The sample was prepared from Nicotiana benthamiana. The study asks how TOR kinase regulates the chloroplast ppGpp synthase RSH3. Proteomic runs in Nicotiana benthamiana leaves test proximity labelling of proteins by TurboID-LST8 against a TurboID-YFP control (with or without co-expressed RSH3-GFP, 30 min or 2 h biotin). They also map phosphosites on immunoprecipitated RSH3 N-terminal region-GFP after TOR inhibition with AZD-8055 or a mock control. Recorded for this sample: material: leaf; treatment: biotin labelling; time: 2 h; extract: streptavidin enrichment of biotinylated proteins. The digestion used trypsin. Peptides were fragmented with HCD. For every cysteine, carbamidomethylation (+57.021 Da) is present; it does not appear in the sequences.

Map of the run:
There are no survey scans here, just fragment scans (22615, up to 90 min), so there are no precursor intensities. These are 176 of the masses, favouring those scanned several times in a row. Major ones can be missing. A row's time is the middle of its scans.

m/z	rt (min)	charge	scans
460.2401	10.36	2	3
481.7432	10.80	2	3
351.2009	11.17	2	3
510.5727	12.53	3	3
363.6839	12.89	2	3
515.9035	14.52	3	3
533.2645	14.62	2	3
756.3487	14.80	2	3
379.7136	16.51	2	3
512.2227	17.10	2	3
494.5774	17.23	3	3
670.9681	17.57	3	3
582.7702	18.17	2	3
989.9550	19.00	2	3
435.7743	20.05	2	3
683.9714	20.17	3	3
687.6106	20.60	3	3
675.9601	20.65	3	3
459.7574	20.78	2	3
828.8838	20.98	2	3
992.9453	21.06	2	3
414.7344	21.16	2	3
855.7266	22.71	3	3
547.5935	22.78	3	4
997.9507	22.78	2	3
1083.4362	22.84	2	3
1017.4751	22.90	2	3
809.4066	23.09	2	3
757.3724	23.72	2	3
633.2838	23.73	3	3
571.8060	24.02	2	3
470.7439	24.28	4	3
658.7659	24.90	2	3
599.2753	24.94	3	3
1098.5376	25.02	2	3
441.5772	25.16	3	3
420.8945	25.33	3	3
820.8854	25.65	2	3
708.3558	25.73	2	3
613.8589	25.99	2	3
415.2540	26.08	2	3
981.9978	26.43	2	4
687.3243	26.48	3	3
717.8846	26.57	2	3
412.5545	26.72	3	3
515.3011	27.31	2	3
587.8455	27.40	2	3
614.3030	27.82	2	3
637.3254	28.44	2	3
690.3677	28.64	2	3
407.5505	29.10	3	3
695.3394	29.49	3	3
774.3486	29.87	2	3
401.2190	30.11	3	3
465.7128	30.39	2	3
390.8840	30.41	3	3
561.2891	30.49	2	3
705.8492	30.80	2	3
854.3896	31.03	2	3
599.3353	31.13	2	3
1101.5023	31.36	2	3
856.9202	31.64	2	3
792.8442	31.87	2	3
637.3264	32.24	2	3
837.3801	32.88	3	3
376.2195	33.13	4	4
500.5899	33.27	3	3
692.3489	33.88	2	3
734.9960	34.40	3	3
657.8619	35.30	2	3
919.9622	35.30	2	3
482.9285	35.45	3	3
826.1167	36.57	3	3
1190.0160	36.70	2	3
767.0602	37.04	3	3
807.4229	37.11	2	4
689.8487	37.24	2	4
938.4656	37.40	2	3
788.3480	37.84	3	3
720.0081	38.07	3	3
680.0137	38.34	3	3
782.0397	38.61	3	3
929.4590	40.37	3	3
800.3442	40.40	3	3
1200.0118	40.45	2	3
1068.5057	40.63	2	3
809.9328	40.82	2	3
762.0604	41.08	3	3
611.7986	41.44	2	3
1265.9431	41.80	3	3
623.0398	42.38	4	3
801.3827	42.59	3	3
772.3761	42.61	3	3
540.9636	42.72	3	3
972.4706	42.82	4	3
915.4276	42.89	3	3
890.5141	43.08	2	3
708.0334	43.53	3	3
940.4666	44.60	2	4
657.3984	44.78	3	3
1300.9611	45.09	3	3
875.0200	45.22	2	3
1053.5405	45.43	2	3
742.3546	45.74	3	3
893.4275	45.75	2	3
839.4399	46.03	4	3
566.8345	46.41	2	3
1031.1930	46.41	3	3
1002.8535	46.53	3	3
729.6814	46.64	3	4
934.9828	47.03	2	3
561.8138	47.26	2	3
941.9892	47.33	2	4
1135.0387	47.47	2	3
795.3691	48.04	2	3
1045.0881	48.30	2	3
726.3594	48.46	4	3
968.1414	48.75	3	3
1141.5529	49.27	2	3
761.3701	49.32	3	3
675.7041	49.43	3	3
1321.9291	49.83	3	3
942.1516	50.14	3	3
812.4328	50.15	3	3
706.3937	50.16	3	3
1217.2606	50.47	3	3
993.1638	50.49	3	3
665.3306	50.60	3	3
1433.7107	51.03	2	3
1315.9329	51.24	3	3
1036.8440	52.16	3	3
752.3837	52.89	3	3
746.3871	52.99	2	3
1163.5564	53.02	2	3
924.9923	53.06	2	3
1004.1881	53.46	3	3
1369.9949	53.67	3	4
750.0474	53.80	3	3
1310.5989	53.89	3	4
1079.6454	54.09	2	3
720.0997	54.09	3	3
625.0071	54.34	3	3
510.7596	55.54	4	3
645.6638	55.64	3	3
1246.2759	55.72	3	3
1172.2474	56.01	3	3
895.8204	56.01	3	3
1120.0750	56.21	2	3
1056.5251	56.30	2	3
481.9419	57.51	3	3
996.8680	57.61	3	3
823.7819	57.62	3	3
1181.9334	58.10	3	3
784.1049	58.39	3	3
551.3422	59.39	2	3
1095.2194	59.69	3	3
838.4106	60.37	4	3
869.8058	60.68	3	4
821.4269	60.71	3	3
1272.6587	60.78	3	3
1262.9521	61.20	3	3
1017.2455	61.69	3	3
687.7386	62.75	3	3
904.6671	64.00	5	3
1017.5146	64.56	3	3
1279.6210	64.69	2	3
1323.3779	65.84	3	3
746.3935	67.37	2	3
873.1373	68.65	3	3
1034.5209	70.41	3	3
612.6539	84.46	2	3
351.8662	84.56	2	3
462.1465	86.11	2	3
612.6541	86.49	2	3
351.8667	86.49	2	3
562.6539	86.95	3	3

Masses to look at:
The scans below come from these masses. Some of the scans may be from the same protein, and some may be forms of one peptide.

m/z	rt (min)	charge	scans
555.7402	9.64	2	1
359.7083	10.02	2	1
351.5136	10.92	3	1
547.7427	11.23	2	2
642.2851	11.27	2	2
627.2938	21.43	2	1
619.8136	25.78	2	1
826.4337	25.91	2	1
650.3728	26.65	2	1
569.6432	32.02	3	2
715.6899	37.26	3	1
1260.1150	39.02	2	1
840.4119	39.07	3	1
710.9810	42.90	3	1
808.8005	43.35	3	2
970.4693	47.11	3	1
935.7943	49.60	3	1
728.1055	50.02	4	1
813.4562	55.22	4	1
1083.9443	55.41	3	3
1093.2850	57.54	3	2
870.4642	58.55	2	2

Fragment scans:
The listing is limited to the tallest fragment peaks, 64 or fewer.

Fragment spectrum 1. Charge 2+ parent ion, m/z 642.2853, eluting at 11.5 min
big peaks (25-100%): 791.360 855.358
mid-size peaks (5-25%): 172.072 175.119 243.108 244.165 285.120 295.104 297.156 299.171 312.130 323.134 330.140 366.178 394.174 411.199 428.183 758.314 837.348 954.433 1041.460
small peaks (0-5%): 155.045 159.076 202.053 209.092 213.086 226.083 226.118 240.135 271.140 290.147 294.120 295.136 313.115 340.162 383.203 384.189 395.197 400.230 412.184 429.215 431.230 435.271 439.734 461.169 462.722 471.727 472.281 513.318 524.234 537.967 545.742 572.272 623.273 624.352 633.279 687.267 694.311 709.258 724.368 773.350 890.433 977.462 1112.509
Peptide call: GNASVPAM[Dioxidation]EM[Oxidation]TK
P(correct): 90%
Protein: 5-methyltetrahydropteroyltriglutamate--homocysteine S-methyltransferase (LOC104249971, A0A1U7YNZ6, Nicotiana sylvestris)
Fragment matches: y7 (855.36) | y7-64 (791.36) | b2 (172.07) | b4-18 (312.13) | y7^2 (428.18) | b3 (243.11) | b5-18 (411.20) | y9 (1041.46) | y8 (954.43) | b4 (330.14) | y6 (758.31) | y7-18 (837.35) | y9-64 (977.46) | b2-17 (155.05) | b4-17 (313.12) | int(AS) (159.08) | precursor-18^2 (633.28) | y10 (1112.51) | y3 (395.20) | b5-17 (412.18) | y8-64 (890.43) | y5 (687.27) | int(PAM[Dioxidation]EM[Oxidation]T) (709.26) | y6-64 (694.31) | int(PAM[Dioxidation]E) (461.17) | y5-64 (623.27) | b5 (429.22) | y4 (524.23) | b3-17 (226.08)

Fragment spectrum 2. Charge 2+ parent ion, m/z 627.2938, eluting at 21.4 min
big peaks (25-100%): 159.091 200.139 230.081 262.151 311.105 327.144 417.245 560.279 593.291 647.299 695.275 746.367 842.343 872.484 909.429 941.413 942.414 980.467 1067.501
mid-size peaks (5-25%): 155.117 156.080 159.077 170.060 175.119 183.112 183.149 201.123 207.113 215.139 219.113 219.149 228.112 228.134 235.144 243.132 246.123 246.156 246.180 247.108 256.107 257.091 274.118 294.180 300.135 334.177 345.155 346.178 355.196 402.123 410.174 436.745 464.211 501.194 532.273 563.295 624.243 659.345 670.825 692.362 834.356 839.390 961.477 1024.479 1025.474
Peptide call: WSAYVDDGNVK
P(correct): 99%
Protein: Glutaredoxin-dependent peroxiredoxin (LOC104217752, A0A1U7VE85, Nicotiana sylvestris)
Fragment matches: imm W (159.09) | y8 (909.43) | y9 (980.47) | y10 (1067.50) | y6 (647.30) | y7 (746.37) | y4 (417.25) | b3-18 (327.14) | y5 (532.27) | b2 (274.12) | b2-18 (256.11) | int(AYV) (334.18) | a2 (246.12) | b3 (345.16) | int(DDGN) (402.12) | y2 (246.18)
Probable co-eluting peptide: YM[Oxidation]VFACSDSR, 2+, precursor 626.26. Ions: y1 (175.12) | y2 (262.15) | b2 (311.11) | b3 (410.17) | y4 (464.21) | y5 (624.24) | y6 (695.28) | y7 (842.34) | y8 (941.41)

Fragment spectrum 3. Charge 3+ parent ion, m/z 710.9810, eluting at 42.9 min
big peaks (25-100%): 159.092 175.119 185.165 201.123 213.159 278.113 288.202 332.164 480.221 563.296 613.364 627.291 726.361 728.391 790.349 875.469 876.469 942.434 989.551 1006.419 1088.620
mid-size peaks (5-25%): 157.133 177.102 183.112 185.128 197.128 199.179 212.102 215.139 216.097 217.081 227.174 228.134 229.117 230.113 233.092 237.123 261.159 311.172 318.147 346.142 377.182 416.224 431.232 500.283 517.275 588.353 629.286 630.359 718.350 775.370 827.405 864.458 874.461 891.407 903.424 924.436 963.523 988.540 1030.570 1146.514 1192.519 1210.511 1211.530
Peptide call: YNWTGGEIGFDTYFSM[Oxidation]AR
P(correct): 90%
Protein: 5-methyltetrahydropteroyltriglutamate--homocysteine S-methyltransferase (LOC104249971, A0A1U7YNZ6, Nicotiana sylvestris)
Fragment matches: y5 (627.29) | y4 (480.22) | y5-64 (563.30) | y6 (790.35) | y1 (175.12) | imm W (159.09) | b2 (278.11) | y8 (1006.42) | y8-64 (942.43) | y7 (891.41) | y7-64 (827.41) | y4-64 (416.22) | y10 (1210.51) | int(TGG) (216.10) | y10-18 (1192.52) | y10-64 (1146.51)

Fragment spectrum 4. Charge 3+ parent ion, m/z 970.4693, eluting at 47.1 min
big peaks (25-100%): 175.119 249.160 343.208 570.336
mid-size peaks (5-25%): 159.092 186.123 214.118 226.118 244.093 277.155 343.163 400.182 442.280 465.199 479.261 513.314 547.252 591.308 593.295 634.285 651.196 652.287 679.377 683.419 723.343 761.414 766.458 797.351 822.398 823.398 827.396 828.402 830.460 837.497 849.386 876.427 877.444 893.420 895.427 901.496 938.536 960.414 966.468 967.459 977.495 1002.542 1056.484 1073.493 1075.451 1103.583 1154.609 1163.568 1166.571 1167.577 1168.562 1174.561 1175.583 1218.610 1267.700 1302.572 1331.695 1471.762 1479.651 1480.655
Peptide call: YIPSNTFSYYDQVLDTTAM[Oxidation]LGAVPAR
P(correct): 99%
Protein: a variant or close relative of 5-methyltetrahydropteroyltriglutamate--homocysteine S-methyltransferase (LOC104249971, A0A1U7YNZ6, Nicotiana sylvestris)
Fragment matches: y3 (343.21) | y6 (570.34) | y1 (175.12) | a2 (249.16) | y12 (1218.61) | y9 (901.50) | y7 (683.42) | y13 (1331.70) | y4 (442.28) | y10 (1002.54) | y8 (830.46) | y9-64 (837.50) | y11 (1103.58) | y5 (513.31) | b2 (277.16) | y13-64 (1267.70) | b7 (823.40) | int(PSNTF) (547.25) | b12+i (1480.66) | y12-64 (1154.61) | y10-64 (938.54) | y8-64 (766.46) | int(PSNT) (400.18) | int(DQV) (343.16) | int(PSNTFS) (634.29) | b9 (1073.49) | b12 (1479.65) | int(DQ) (244.09)

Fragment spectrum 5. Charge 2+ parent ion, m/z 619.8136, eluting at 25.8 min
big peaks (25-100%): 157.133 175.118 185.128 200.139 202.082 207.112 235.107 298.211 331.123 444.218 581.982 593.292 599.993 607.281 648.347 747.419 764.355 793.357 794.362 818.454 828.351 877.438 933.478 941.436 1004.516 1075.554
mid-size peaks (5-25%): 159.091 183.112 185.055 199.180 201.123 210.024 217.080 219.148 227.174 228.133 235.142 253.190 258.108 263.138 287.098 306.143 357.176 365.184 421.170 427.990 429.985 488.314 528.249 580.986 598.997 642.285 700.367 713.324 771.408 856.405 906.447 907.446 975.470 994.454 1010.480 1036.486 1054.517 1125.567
Peptide call: YAADAVCTVLR
P(correct): 99%
Protein: CCT-theta (LOC104241930, A0A1U7XZX0, Nicotiana sylvestris)
Fragment matches: y9 (1004.52) | a2 (207.11) | b2 (235.11) | y5 (648.35) | y8 (933.48) | y7 (818.45) | y6 (747.42) | y1 (175.12) | y10 (1075.55) | int(AAD) (258.11) | b4 (421.17) | y4 (488.31) | int(ADAV) (357.18) | b3 (306.14)

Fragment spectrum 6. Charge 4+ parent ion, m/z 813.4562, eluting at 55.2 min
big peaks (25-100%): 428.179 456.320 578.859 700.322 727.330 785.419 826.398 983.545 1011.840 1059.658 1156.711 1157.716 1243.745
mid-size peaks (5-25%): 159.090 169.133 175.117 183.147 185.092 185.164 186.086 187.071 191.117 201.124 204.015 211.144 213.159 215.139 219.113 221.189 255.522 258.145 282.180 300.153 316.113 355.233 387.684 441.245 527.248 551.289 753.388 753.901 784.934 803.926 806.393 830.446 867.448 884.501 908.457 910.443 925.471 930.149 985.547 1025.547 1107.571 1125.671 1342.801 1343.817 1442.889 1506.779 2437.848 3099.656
Peptide call: IVSTLNAGQVPSQDVAEVVVSPPFVFLPLVK isolated at M+1
P(correct): 55%
Alternatives: IVSTLNAGQVPSQ[Deamidated]DVAEVVVSPPFVFLPLVK 25%; IVSTLN[Deamidated]AGQVPSQDVAEVVVSPPFVFLPLVK 5%; something else 15%
The extra dalton could be deamidation or an isotope peak.
Protein: Triosephosphate isomerase, cytosolic (LOC104240174, A0A1U7XMH5, Nicotiana sylvestris)
Fragment matches, assuming the first: y10^2 (578.86) | y10+i (1157.72) | y10 (1156.71) | y11 (1243.75) | int(PSQD) (428.18) | y9 (1059.66) | y4 (456.32) | b10 (983.55) | a2 (185.16) | b2 (213.16) | y12 (1342.80) | int(PSQDV) (527.25) | b9-17 (867.45) | y30^4 (784.93) | b3-18 (282.18) | int(VAE) (300.15)

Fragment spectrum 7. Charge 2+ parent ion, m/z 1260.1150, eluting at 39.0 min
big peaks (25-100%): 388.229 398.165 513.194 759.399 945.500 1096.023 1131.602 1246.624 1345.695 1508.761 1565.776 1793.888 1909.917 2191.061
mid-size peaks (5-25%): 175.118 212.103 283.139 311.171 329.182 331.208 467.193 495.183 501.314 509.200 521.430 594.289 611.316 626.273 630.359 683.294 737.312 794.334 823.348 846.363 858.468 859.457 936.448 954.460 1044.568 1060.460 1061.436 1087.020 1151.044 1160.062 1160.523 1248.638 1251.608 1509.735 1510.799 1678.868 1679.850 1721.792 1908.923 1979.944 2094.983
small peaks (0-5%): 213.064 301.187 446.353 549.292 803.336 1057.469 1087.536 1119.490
Peptide call: LSQPNADDLGYVDSVSVEEIGGVR
P(correct): 99%
Protein: CCT-theta (LOC104241930, A0A1U7XZX0, Nicotiana sylvestris)
Fragment matches: y15 (1565.78) | y12 (1246.62) | y21^2 (1096.02) | y13 (1345.70) | y9 (945.50) | y11 (1131.60) | y4 (388.23) | y18+i (1909.92) | y14 (1508.76) | int(PNADD) (513.19) | y7 (759.40) | y21 (2191.06) | int(PNAD) (398.17) | y17 (1793.89) | y16 (1678.87) | y18 (1908.92) | y6 (630.36) | y10 (1044.57) | b3-18 (311.17) | y5 (501.31) | y8 (858.47) | y19 (1979.94) | int(PNA) (283.14) | b9 (954.46) | y22-18^2 (1151.04) | y1 (175.12) | y22^2 (1160.06) | int(PN) (212.10) | y21-18^2 (1087.02) | b9-18 (936.45) | y3 (331.21) | b3 (329.18) | b6 (611.32) | b8-18 (823.35) | b6-17 (594.29) | precursor-17^2 (1251.61) | a3 (301.19)

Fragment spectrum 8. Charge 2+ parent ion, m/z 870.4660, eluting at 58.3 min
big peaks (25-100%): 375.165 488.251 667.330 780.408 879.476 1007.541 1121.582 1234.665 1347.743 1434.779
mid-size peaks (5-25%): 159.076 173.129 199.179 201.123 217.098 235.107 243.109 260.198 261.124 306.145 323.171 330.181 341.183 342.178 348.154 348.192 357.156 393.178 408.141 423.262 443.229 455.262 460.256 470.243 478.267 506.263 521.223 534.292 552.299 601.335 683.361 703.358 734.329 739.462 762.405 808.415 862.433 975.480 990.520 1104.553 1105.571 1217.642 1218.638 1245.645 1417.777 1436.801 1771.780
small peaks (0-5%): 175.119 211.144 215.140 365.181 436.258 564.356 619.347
Peptide call: SAFSLLNQVLDEYLK
P(correct): 99%
Protein: VAMP-like protein YKT61 (LOC104218412, A0A1U7VGJ5, Nicotiana sylvestris)
Fragment matches: y9 (1121.58) | y10 (1234.67) | y6 (780.41) | y7 (879.48) | b4-18 (375.17) | y5 (667.33) | y12 (1434.78) | y8 (1007.54) | y11 (1347.74) | b5-18 (488.25) | b3 (306.15) | b2 (159.08) | y4 (552.30) | b4 (393.18) | int(SL) (201.12) | int(FSL-18) (330.18) | b5 (506.26) | y8-17 (990.52) | int(FS) (235.11) | y3 (423.26) | y4-18 (534.29) | y2 (260.20) | int(NQ) (243.11) | y9-17 (1104.55) | a5 (478.27) | int(SL-28) (173.13) | y10-17+i (1218.64) | int(NQV) (342.18) | y12-17 (1417.78) | int(LDEY) (521.22) | int(FS-18) (217.10) | int(LNQV) (455.26) | y6-18 (762.41) | y10-17 (1217.64) | b6-18 (601.34) | int(FSL) (348.19) | int(DEY) (408.14) | b6 (619.35) | a4 (365.18)

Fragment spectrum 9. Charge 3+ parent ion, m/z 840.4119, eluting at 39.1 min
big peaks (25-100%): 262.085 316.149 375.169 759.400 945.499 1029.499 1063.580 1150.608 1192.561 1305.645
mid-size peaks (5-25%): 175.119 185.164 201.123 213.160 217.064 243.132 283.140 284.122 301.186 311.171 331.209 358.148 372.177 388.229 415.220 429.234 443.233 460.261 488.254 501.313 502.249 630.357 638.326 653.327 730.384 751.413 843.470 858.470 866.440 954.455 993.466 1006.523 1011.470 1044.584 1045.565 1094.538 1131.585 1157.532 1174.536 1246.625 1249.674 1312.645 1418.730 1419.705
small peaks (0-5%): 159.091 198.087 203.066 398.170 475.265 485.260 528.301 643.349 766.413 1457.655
Same neutral mass as scan 7, in a different charge state and at about the same time. The peaks in common include that scan's y4, y5, y6, y7, y8, y9, y11 and y12.
Peptide call: LSQPNADDLGYVDSVSVEEIGGVR
P(correct): 99%
Protein: CCT-theta (LOC104241930, A0A1U7XZX0, Nicotiana sylvestris)
Fragment matches: y9 (945.50) | y7 (759.40) | y8 (858.47) | y12 (1246.63) | b10 (1011.47) | y4 (388.23) | y6 (630.36) | b11 (1174.54) | y11 (1131.59) | int(EEI) (372.18) | b3-18 (311.17) | a3 (301.19) | y1 (175.12) | y5 (501.31) | int(VSVE) (415.22) | b10-18 (993.47) | y3 (331.21) | int(PNA) (283.14) | b2 (201.12) | b9 (954.46) | b14-18 (1457.66) | int(PNAD) (398.17)
Probable co-eluting peptide: SDIIVSPSILSANFSK, 2+, precursor 839.46. Ions: b2 (203.07) | b3 (316.15) | b4 (429.23) | b5 (528.30) | y6 (653.33) | y7 (766.41) | y10 (1063.58) | y11 (1150.61) | y12 (1249.67)

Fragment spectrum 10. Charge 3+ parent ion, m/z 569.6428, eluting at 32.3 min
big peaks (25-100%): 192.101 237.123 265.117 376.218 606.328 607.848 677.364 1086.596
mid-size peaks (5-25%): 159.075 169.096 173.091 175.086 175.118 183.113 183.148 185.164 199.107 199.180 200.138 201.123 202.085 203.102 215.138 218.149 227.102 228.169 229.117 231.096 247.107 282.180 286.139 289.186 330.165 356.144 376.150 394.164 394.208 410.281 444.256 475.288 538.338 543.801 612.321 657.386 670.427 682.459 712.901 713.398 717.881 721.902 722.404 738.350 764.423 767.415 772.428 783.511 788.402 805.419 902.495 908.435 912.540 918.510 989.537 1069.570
Peptide call: YTEVKPALQAMVSAAK
P(correct): 99%
Protein: 5-methyltetrahydropteroyltriglutamate--homocysteine S-methyltransferase (LOC104249971, A0A1U7YNZ6, Nicotiana sylvestris)
Fragment matches: y11 (1086.60) | a2 (237.12) | y7 (677.36) | y4 (376.22) | y12^2 (607.85) | b2 (265.12) | y6 (606.33) | int(TE) (231.10) | y11^2 (543.80) | y5 (475.29) | y8 (805.42) | y15^2 (772.43) | y2-17 (201.12) | b2-18 (247.11) | int(VK) (228.17) | y14-17^2 (713.40) | y2 (218.15) | y9 (918.51) | y14-18^2 (712.90) | y8-17 (788.40) | b3-18 (376.15) | y11-17 (1069.57) | int(PA) (169.10) | y2-18 (200.14) | int(TEV) (330.17) | y3 (289.19) | y14^2+i (722.40) | y10 (989.54) | int(PAL) (282.18) | y13^2 (657.39) | y14^2 (721.90) | int(TE-28) (203.10) | int(EV) (229.12) | y8-18^2 (394.21) | b3 (394.16) | b8 (902.50) | int(SA) (159.08)

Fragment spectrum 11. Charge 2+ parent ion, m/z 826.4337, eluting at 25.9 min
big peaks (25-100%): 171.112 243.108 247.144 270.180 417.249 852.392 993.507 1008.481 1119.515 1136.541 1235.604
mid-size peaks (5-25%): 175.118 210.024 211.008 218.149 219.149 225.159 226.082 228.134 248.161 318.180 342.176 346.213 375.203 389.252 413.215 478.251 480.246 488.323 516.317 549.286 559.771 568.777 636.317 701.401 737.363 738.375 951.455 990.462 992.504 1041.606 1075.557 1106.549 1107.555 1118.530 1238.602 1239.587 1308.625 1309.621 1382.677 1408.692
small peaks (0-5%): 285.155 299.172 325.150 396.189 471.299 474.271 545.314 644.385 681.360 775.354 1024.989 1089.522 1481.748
Peptide call: VAVFVQGVDTSATETK
P(correct): 99%
Protein: CCT-theta (LOC104241930, A0A1U7XZX0, Nicotiana sylvestris)
Fragment matches: y10 (1008.48) | y11-17 (1119.52) | b3 (270.18) | b2 (171.11) | y11 (1136.54) | b4 (417.25) | y12 (1235.60) | y8 (852.39) | int(VF) (247.14) | y13 (1382.68) | y7 (737.36) | int(VF-28) (219.15) | int(AVF) (318.18) | a4 (389.25) | y9 (951.46) | y11-18 (1118.53) | y4 (478.25) | y6 (636.32) | int(VFV) (346.21) | b5 (516.32) | y10-18 (990.46) | a5 (488.32) | int(VQ) (228.13) | y11-18^2 (559.77) | int(FVQ) (375.20) | y2 (248.16) | y5 (549.29) | b7 (701.40) | y11^2 (568.78) | y14 (1481.75) | int(VQG) (285.16) | int(VFVQ) (474.27)

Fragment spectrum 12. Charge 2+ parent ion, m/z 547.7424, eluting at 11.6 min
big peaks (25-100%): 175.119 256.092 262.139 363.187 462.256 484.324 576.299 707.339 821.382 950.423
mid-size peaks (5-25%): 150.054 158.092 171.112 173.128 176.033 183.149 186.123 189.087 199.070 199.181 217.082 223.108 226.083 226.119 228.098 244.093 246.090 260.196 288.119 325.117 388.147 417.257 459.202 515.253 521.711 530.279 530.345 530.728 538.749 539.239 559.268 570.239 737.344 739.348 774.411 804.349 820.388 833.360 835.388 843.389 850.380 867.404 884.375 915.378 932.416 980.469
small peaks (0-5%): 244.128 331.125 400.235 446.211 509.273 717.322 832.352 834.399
Peptide call: GSENMNVTDK
P(correct): 99%
Protein: CCT-theta (LOC104241930, A0A1U7XZX0, Nicotiana sylvestris)
Fragment matches: y7 (821.38) | y3 (363.19) | y5 (576.30) | y6 (707.34) | y2 (262.14) | y4 (462.26) | y8 (950.42) | b3-18 (256.09) | y8-18 (932.42) | int(SE) (217.08) | int(NM) (246.09) | int(SE-28) (189.09) | int(SE-18) (199.07) | y7-17 (804.35) | int(EN) (244.09) | int(EN-18) (226.08) | y5-17 (559.27) | b4 (388.15) | int(NMNV) (459.20) | y2-18 (244.13) | int(SEN) (331.13)

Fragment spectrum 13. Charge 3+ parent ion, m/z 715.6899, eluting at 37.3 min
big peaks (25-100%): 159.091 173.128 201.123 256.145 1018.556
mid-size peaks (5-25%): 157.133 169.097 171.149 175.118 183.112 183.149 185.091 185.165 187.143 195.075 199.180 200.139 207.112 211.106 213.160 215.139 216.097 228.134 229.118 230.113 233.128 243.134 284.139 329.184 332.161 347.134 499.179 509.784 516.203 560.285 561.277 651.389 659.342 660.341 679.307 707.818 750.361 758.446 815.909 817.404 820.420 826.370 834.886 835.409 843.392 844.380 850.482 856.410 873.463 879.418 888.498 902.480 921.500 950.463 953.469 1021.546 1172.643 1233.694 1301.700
Peptide call: TVQSDNAQPWPYLNEALAK
P(correct): 90%
Protein: VAMP-like protein YKT61 (LOC104218412, A0A1U7VGJ5, Nicotiana sylvestris)
Fragment matches: y9 (1018.56) | imm W (159.09) | a2 (173.13) | b2 (201.12) | y11 (1301.70) | int(WPYL) (560.29) | b3 (329.18) | y15-18^2 (856.41) | y7 (758.45) | y9^2 (509.78) | y8 (921.50) | b8 (844.38) | b8-18 (826.37) | b2-18 (183.11) | y2-18 (200.14)

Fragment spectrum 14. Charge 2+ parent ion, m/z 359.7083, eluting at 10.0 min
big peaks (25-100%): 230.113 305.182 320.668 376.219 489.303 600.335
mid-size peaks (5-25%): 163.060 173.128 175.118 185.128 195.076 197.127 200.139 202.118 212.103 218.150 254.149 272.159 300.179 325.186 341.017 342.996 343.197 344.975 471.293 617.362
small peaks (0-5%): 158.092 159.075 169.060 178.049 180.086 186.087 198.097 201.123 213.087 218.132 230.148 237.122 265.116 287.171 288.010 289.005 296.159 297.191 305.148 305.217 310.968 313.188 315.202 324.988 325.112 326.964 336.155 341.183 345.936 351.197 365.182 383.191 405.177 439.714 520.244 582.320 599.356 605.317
Peptide call: TQLASAK
P(correct): 99%
Protein: 5-methyltetrahydropteroyltriglutamate--homocysteine S-methyltransferase (LOC104249971, A0A1U7YNZ6, Nicotiana sylvestris)
Fragment matches: y5 (489.30) | b2 (230.11) | y3 (305.18) | y4 (376.22) | y6-17 (600.34) | y2 (218.15) | y6-18^2 (300.18) | y6 (617.36) | b2-18 (212.10) | int(LA) (185.13) | int(LAS-18) (254.15) | b3-18 (325.19) | int(LAS) (272.16) | y2-18 (200.14) | b3 (343.20) | y5-18 (471.29) | a2 (202.12) | int(AS) (159.08) | b2-17 (213.09) | y3-18 (287.17) | y6-18 (599.36) | y2-17 (201.12) | a3 (315.20) | precursor-17^2 (351.20) | int(QLA) (313.19)

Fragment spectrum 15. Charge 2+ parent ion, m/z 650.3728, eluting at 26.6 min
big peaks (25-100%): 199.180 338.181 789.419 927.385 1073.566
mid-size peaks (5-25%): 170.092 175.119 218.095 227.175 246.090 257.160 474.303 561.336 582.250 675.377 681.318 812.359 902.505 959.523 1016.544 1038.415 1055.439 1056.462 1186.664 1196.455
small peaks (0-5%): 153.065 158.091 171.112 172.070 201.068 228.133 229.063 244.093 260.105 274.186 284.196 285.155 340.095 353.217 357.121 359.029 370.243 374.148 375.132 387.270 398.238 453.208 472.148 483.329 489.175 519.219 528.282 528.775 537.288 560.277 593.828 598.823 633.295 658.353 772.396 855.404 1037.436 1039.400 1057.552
Peptide call: LLGGGLNNSSIVR
P(correct): 99%
Protein: CCT-theta (LOC104241930, A0A1U7XZX0, Nicotiana sylvestris)
Fragment matches: y11 (1073.57) | a2 (199.18) | y7 (789.42) | b2 (227.18) | y10 (1016.54) | y6 (675.38) | y1 (175.12) | y9 (959.52) | y5 (561.34) | y8 (902.51) | y2-17 (257.16) | y4 (474.30) | int(GLN) (285.16) | y3-17 (370.24) | y12^2 (593.83) | y2 (274.19) | int(LN) (228.13) | b5 (398.24) | y7-17 (772.40) | y11^2 (537.29) | int(LG) (171.11) | b3 (284.20) | y3 (387.27) | y6-17 (658.35) | y11-18^2 (528.28) | y11-17^2 (528.78) | y1-17 (158.09) | int(GGG) (172.07)
Probable co-eluting peptide: NMQDMVEDYR, 2+, precursor 650.77. Ions: b2 (246.09) | y2 (338.18) | b3 (374.15) | y3 (453.21) | b4 (489.18) | y4 (582.25) | y5 (681.32) | y6 (812.36) | y7 (927.39) | y8 (1055.44)

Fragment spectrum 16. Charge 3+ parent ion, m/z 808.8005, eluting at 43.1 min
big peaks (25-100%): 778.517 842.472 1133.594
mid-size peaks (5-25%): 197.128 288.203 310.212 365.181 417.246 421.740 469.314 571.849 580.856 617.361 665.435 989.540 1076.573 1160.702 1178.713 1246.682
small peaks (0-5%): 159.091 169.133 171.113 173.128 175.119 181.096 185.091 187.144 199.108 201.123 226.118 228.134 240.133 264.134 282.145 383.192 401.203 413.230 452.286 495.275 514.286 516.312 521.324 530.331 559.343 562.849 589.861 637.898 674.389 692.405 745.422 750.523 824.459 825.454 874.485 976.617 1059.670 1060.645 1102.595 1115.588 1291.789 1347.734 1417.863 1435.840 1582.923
Peptide call: KLNLPVLPTTTIGSFPQTVELR
P(correct): 99%
Protein: 5-methyltetrahydropteroyltriglutamate--homocysteine S-methyltransferase (LOC104249971, A0A1U7YNZ6, Nicotiana sylvestris)
Fragment matches: y7 (842.47) | y10 (1133.59) | b7 (778.52) | y9 (1076.57) | y7^2 (421.74) | b11-18 (1160.70) | y8 (989.54) | b11 (1178.71) | b4 (469.31) | y11 (1246.68) | b11-18^2 (580.86) | b6 (665.44) | y2 (288.20) | y5 (617.36) | int(LPV) (310.21) | int(PV) (197.13) | y3 (417.25) | y10-18 (1115.59) | b9 (976.62) | int(TV-28) (173.13) | y6 (745.42) | y1 (175.12) | y4 (516.31) | b15 (1582.92) | int(PQ) (226.12) | y12 (1347.73) | int(PT) (199.11) | y7-17 (825.45) | int(LN) (228.13) | int(TV) (201.12) | y8^2 (495.28) | y7-18 (824.46) | int(IG) (171.11) | b10-18^2 (530.33) | b4-17 (452.29) | b12 (1291.79) | int(PV-28) (169.13) | int(PTTTI) (514.29) | b14 (1435.84) | b11^2 (589.86) | int(PTTT) (401.20) | y7-17^2 (413.23) | int(PT-18) (181.10) | b10-17 (1060.65) | a7 (750.52)

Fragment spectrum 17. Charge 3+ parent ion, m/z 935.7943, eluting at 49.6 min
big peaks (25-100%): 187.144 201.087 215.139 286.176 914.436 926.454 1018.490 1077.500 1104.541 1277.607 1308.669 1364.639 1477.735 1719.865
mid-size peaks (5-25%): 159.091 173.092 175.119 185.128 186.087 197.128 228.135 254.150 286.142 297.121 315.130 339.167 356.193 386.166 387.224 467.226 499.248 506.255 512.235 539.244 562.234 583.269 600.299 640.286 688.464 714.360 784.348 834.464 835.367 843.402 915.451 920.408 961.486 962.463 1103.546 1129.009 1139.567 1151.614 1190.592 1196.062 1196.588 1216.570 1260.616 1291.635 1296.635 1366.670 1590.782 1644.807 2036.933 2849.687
Peptide call: TLAENAGLNAMEIISSLYAEHASGNTK
P(correct): 99%
Protein: CCT-theta (LOC104241930, A0A1U7XZX0, Nicotiana sylvestris)
Fragment matches: a2 (187.14) | b2 (215.14) | y13 (1364.64) | y14 (1477.74) | y9 (914.44) | y10 (1077.50) | y12 (1277.61) | b3 (286.18) | y19^2 (1018.49) | int(AE) (201.09) | y16 (1719.87) | b6 (600.30) | y7 (714.36) | y15 (1590.78) | int(AEN) (315.13) | y3-17^2 (173.09) | y21^2 (1103.55) | y24^2 (1260.62) | y23^2 (1196.06) | int(NAGL) (356.19) | y5 (506.26) | b5-17 (512.24) | y11 (1190.59) | int(AENA) (386.17) | y18^2 (961.49) | y8 (843.40) | b7-17 (640.29) | y10^2 (539.24) | int(LN) (228.14) | int(AEN-18) (297.12) | int(NA) (186.09) | b6-17 (583.27) | int(LA) (185.13) | b2-18 (197.13)

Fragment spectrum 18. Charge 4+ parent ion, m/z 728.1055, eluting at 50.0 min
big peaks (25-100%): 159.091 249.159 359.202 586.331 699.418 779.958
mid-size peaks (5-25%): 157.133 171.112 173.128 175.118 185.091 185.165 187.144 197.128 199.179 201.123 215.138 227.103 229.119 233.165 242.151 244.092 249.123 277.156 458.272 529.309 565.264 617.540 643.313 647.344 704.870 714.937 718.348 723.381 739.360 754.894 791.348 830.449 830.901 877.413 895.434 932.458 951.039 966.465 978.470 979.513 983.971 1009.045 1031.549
Peptide call: YIPSNTFSYYDQVLDTTAMLGAVPSR
P(correct): 90%
Protein: 5-methyltetrahydropteroyltriglutamate--homocysteine S-methyltransferase (LOC104249971, A0A1U7YNZ6, Nicotiana sylvestris)
Fragment matches: y6 (586.33) | a2 (249.16) | y3 (359.20) | y7 (699.42) | y1 (175.12) | y5 (529.31) | y8 (830.45) | b2 (277.16) | y4 (458.27) | int(LGA) (242.15)

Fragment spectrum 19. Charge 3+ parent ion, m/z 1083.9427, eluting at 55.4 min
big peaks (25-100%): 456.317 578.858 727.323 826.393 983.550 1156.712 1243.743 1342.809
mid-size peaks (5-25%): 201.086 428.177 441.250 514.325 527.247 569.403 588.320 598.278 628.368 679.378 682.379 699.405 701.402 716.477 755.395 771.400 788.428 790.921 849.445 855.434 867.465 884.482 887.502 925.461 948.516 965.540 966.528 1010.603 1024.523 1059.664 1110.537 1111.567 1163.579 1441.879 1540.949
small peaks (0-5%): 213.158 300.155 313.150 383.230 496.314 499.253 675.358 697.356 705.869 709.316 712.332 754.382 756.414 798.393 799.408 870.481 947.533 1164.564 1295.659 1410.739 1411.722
Peptide call: IVSTLNAGQVPSQDVAEVVVSPPFVFLPLVK
P(correct): 99%
Protein: Triosephosphate isomerase, cytosolic (LOC104240174, A0A1U7XMH5, Nicotiana sylvestris)
Fragment matches: y10 (1156.71) | b10 (983.55) | y11 (1243.74) | y12 (1342.81) | y4 (456.32) | y10^2 (578.86) | int(PSQD) (428.18) | y13 (1441.88) | b9 (884.48) | int(PPFVFL) (701.40) | b10-17 (966.53) | int(PSQDVA) (598.28) | int(PSQDV) (527.25) | b10-18 (965.54) | y5 (569.40) | y6 (716.48) | y9 (1059.66) | int(PPFV) (441.25) | b7 (699.41) | y14 (1540.95) | b9-17 (867.47) | b5 (514.33) | int(PPFVF) (588.32) | b7-17 (682.38) | b6 (628.37) | int(AE) (201.09) | int(VAE) (300.16) | b8 (756.41) | b2 (213.16) | int(PSQ) (313.15) | b5-18 (496.31) | b4-18 (383.23) | b14 (1410.74)

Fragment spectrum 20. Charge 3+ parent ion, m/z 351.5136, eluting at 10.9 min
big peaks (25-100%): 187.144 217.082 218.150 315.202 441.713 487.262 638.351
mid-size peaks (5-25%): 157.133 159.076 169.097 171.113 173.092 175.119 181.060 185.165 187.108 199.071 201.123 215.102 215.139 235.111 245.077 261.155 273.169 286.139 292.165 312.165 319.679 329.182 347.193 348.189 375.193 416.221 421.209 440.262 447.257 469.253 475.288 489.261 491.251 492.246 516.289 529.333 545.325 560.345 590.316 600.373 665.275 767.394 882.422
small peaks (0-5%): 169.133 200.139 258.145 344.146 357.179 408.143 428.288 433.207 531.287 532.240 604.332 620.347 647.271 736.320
Peptide call: AVDEYKEAK
P(correct): 99%
Protein: 5-methyltetrahydropteroyltriglutamate--homocysteine S-methyltransferase (LOC104249971, A0A1U7YNZ6, Nicotiana sylvestris)
Fragment matches: y5 (638.35) | y2 (218.15) | y7^2 (441.71) | y4 (475.29) | y7 (882.42) | y3-18 (329.18) | y3 (347.19) | y6-18^2 (375.19) | b2 (171.11) | y6 (767.39) | y5^2 (319.68) | int(EYK) (421.21) | y2-17 (201.12) | b3 (286.14) | y8^2 (491.25) | int(YKEA) (492.25) | y2-18 (200.14) | a3 (258.15) | int(DEY) (408.14) | y5-18 (620.35) | int(VDE) (344.15)
Probable co-eluting peptide: TATIPAK, 2+, precursor 351.21. Ions: b2 (173.09) | y3 (315.20) | y4 (428.29) | y5 (529.33) | y6 (600.37)

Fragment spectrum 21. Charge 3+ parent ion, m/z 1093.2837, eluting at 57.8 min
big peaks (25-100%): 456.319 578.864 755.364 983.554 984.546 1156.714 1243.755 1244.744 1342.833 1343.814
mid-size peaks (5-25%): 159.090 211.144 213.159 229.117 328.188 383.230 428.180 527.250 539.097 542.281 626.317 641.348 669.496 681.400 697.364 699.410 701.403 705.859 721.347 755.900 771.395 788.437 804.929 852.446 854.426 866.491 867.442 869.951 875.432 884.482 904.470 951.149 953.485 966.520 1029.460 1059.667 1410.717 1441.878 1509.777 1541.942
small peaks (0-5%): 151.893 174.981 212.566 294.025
Peptide call: IVSTLNAGQVPSQDVVEVVVSPPFVFLPLVK
P(correct): 90%
Protein: a variant or close relative of Triosephosphate isomerase, cytosolic (LOC104240174, A0A1U7XMH5, Nicotiana sylvestris)
Fragment matches: y10 (1156.71) | b10 (983.55) | y11 (1243.76) | y4 (456.32) | y12 (1342.83) | y10^2 (578.86) | int(PPFVFL) (701.40) | int(PSQD) (428.18) | int(PSQDVV) (626.32) | y13 (1441.88) | int(PSQDV) (527.25) | b9 (884.48) | b10-17 (966.52) | b14 (1410.72) | b7 (699.41) | int(VE) (229.12) | y9 (1059.67) | b9-17 (867.44) | int(VVE) (328.19) | b15 (1509.78) | int(LP) (211.14) | b2 (213.16) | b7-18 (681.40) | b4-18 (383.23)

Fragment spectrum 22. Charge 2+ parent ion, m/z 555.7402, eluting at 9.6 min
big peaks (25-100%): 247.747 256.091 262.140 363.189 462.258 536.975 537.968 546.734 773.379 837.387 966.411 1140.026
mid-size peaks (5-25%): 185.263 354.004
Against scan 12, this peptide measures about 16.00 Da heavier. Shared peaks include scan 12's y2, y3 and y4. Shifted by that mass: that scan's y7 to 837.39, y8 to 966.41.
Peptide call: GSENM[Oxidation]NVTDK
P(correct): 99%
Protein: CCT-theta (LOC104241930, A0A1U7XZX0, Nicotiana sylvestris)
Fragment matches: y3 (363.19) | y7-64 (773.38) | y2 (262.14) | y7 (837.39) | precursor-18^2 (546.73) | y4 (462.26) | y8 (966.41) | b3-18 (256.09)

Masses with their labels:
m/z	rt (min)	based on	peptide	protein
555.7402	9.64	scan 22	GSENM[Oxidation]NVTDK	CCT-theta (A0A1U7XZX0)
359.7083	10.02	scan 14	TQLASAK	5-methyltetrahydropteroyltriglutamate--homocysteine S-methyltransferase (A0A1U7YNZ6)
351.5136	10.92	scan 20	AVDEYKEAK	5-methyltetrahydropteroyltriglutamate--homocysteine S-methyltransferase (A0A1U7YNZ6)
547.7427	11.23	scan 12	GSENMNVTDK	CCT-theta (A0A1U7XZX0)
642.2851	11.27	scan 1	GNASVPAM[Dioxidation]EM[Oxidation]TK	5-methyltetrahydropteroyltriglutamate--homocysteine S-methyltransferase (A0A1U7YNZ6)
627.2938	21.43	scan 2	WSAYVDDGNVK	Glutaredoxin-dependent peroxiredoxin (A0A1U7VE85)
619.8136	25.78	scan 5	YAADAVCTVLR	CCT-theta (A0A1U7XZX0)
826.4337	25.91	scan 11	VAVFVQGVDTSATETK	CCT-theta (A0A1U7XZX0)
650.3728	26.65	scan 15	LLGGGLNNSSIVR	CCT-theta (A0A1U7XZX0)
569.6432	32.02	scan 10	YTEVKPALQAMVSAAK	5-methyltetrahydropteroyltriglutamate--homocysteine S-methyltransferase (A0A1U7YNZ6)
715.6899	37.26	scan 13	TVQSDNAQPWPYLNEALAK	VAMP-like protein YKT61 (A0A1U7VGJ5)
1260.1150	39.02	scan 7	LSQPNADDLGYVDSVSVEEIGGVR	CCT-theta (A0A1U7XZX0)
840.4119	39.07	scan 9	LSQPNADDLGYVDSVSVEEIGGVR	CCT-theta (A0A1U7XZX0)
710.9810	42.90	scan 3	YNWTGGEIGFDTYFSM[Oxidation]AR	5-methyltetrahydropteroyltriglutamate--homocysteine S-methyltransferase (A0A1U7YNZ6)
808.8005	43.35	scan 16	KLNLPVLPTTTIGSFPQTVELR	5-methyltetrahydropteroyltriglutamate--homocysteine S-methyltransferase (A0A1U7YNZ6)
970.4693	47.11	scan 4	YIPSNTFSYYDQVLDTTAM[Oxidation]LGAVPAR	a variant or close relative of 5-methyltetrahydropteroyltriglutamate--homocysteine S-methyltransferase (A0A1U7YNZ6)
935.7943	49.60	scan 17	TLAENAGLNAMEIISSLYAEHASGNTK	CCT-theta (A0A1U7XZX0)
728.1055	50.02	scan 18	YIPSNTFSYYDQVLDTTAMLGAVPSR	5-methyltetrahydropteroyltriglutamate--homocysteine S-methyltransferase (A0A1U7YNZ6)
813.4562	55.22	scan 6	IVSTLNAGQVPSQDVAEVVVSPPFVFLPLVK isolated at M+1 (uncertain)	Triosephosphate isomerase, cytosolic (A0A1U7XMH5)
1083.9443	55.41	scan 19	IVSTLNAGQVPSQDVAEVVVSPPFVFLPLVK	Triosephosphate isomerase, cytosolic (A0A1U7XMH5)
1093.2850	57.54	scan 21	IVSTLNAGQVPSQDVVEVVVSPPFVFLPLVK	a variant or close relative of Triosephosphate isomerase, cytosolic (A0A1U7XMH5)
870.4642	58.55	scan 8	SAFSLLNQVLDEYLK	VAMP-like protein YKT61 (A0A1U7VGJ5)

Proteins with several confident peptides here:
- Scans 1, 3, 4, 10, 14, 16, 18 and 20: 8 peptides of 5-methyltetrahydropteroyltriglutamate--homocysteine S-methyltransferase (LOC104249971, A0A1U7YNZ6, Nicotiana sylvestris) or of its close relatives.
- Scans 5, 7, 9, 11, 12, 15, 17 and 22: 6 peptides of CCT-theta (LOC104241930, A0A1U7XZX0, Nicotiana sylvestris). These scans cover residues 145-154, 205-217, 237-252, 334-357, 449-475 and 506-516 of its 541 residues.
- Scans 6, 19 and 21: 2 peptides of Triosephosphate isomerase, cytosolic (LOC104240174, A0A1U7XMH5, Nicotiana sylvestris) or of its close relatives.
- Scans 8 and 13: 2 peptides of VAMP-like protein YKT61 (LOC104218412, A0A1U7VGJ5, Nicotiana sylvestris). These scans cover residues 90-104 and 112-130 of its 199 residues.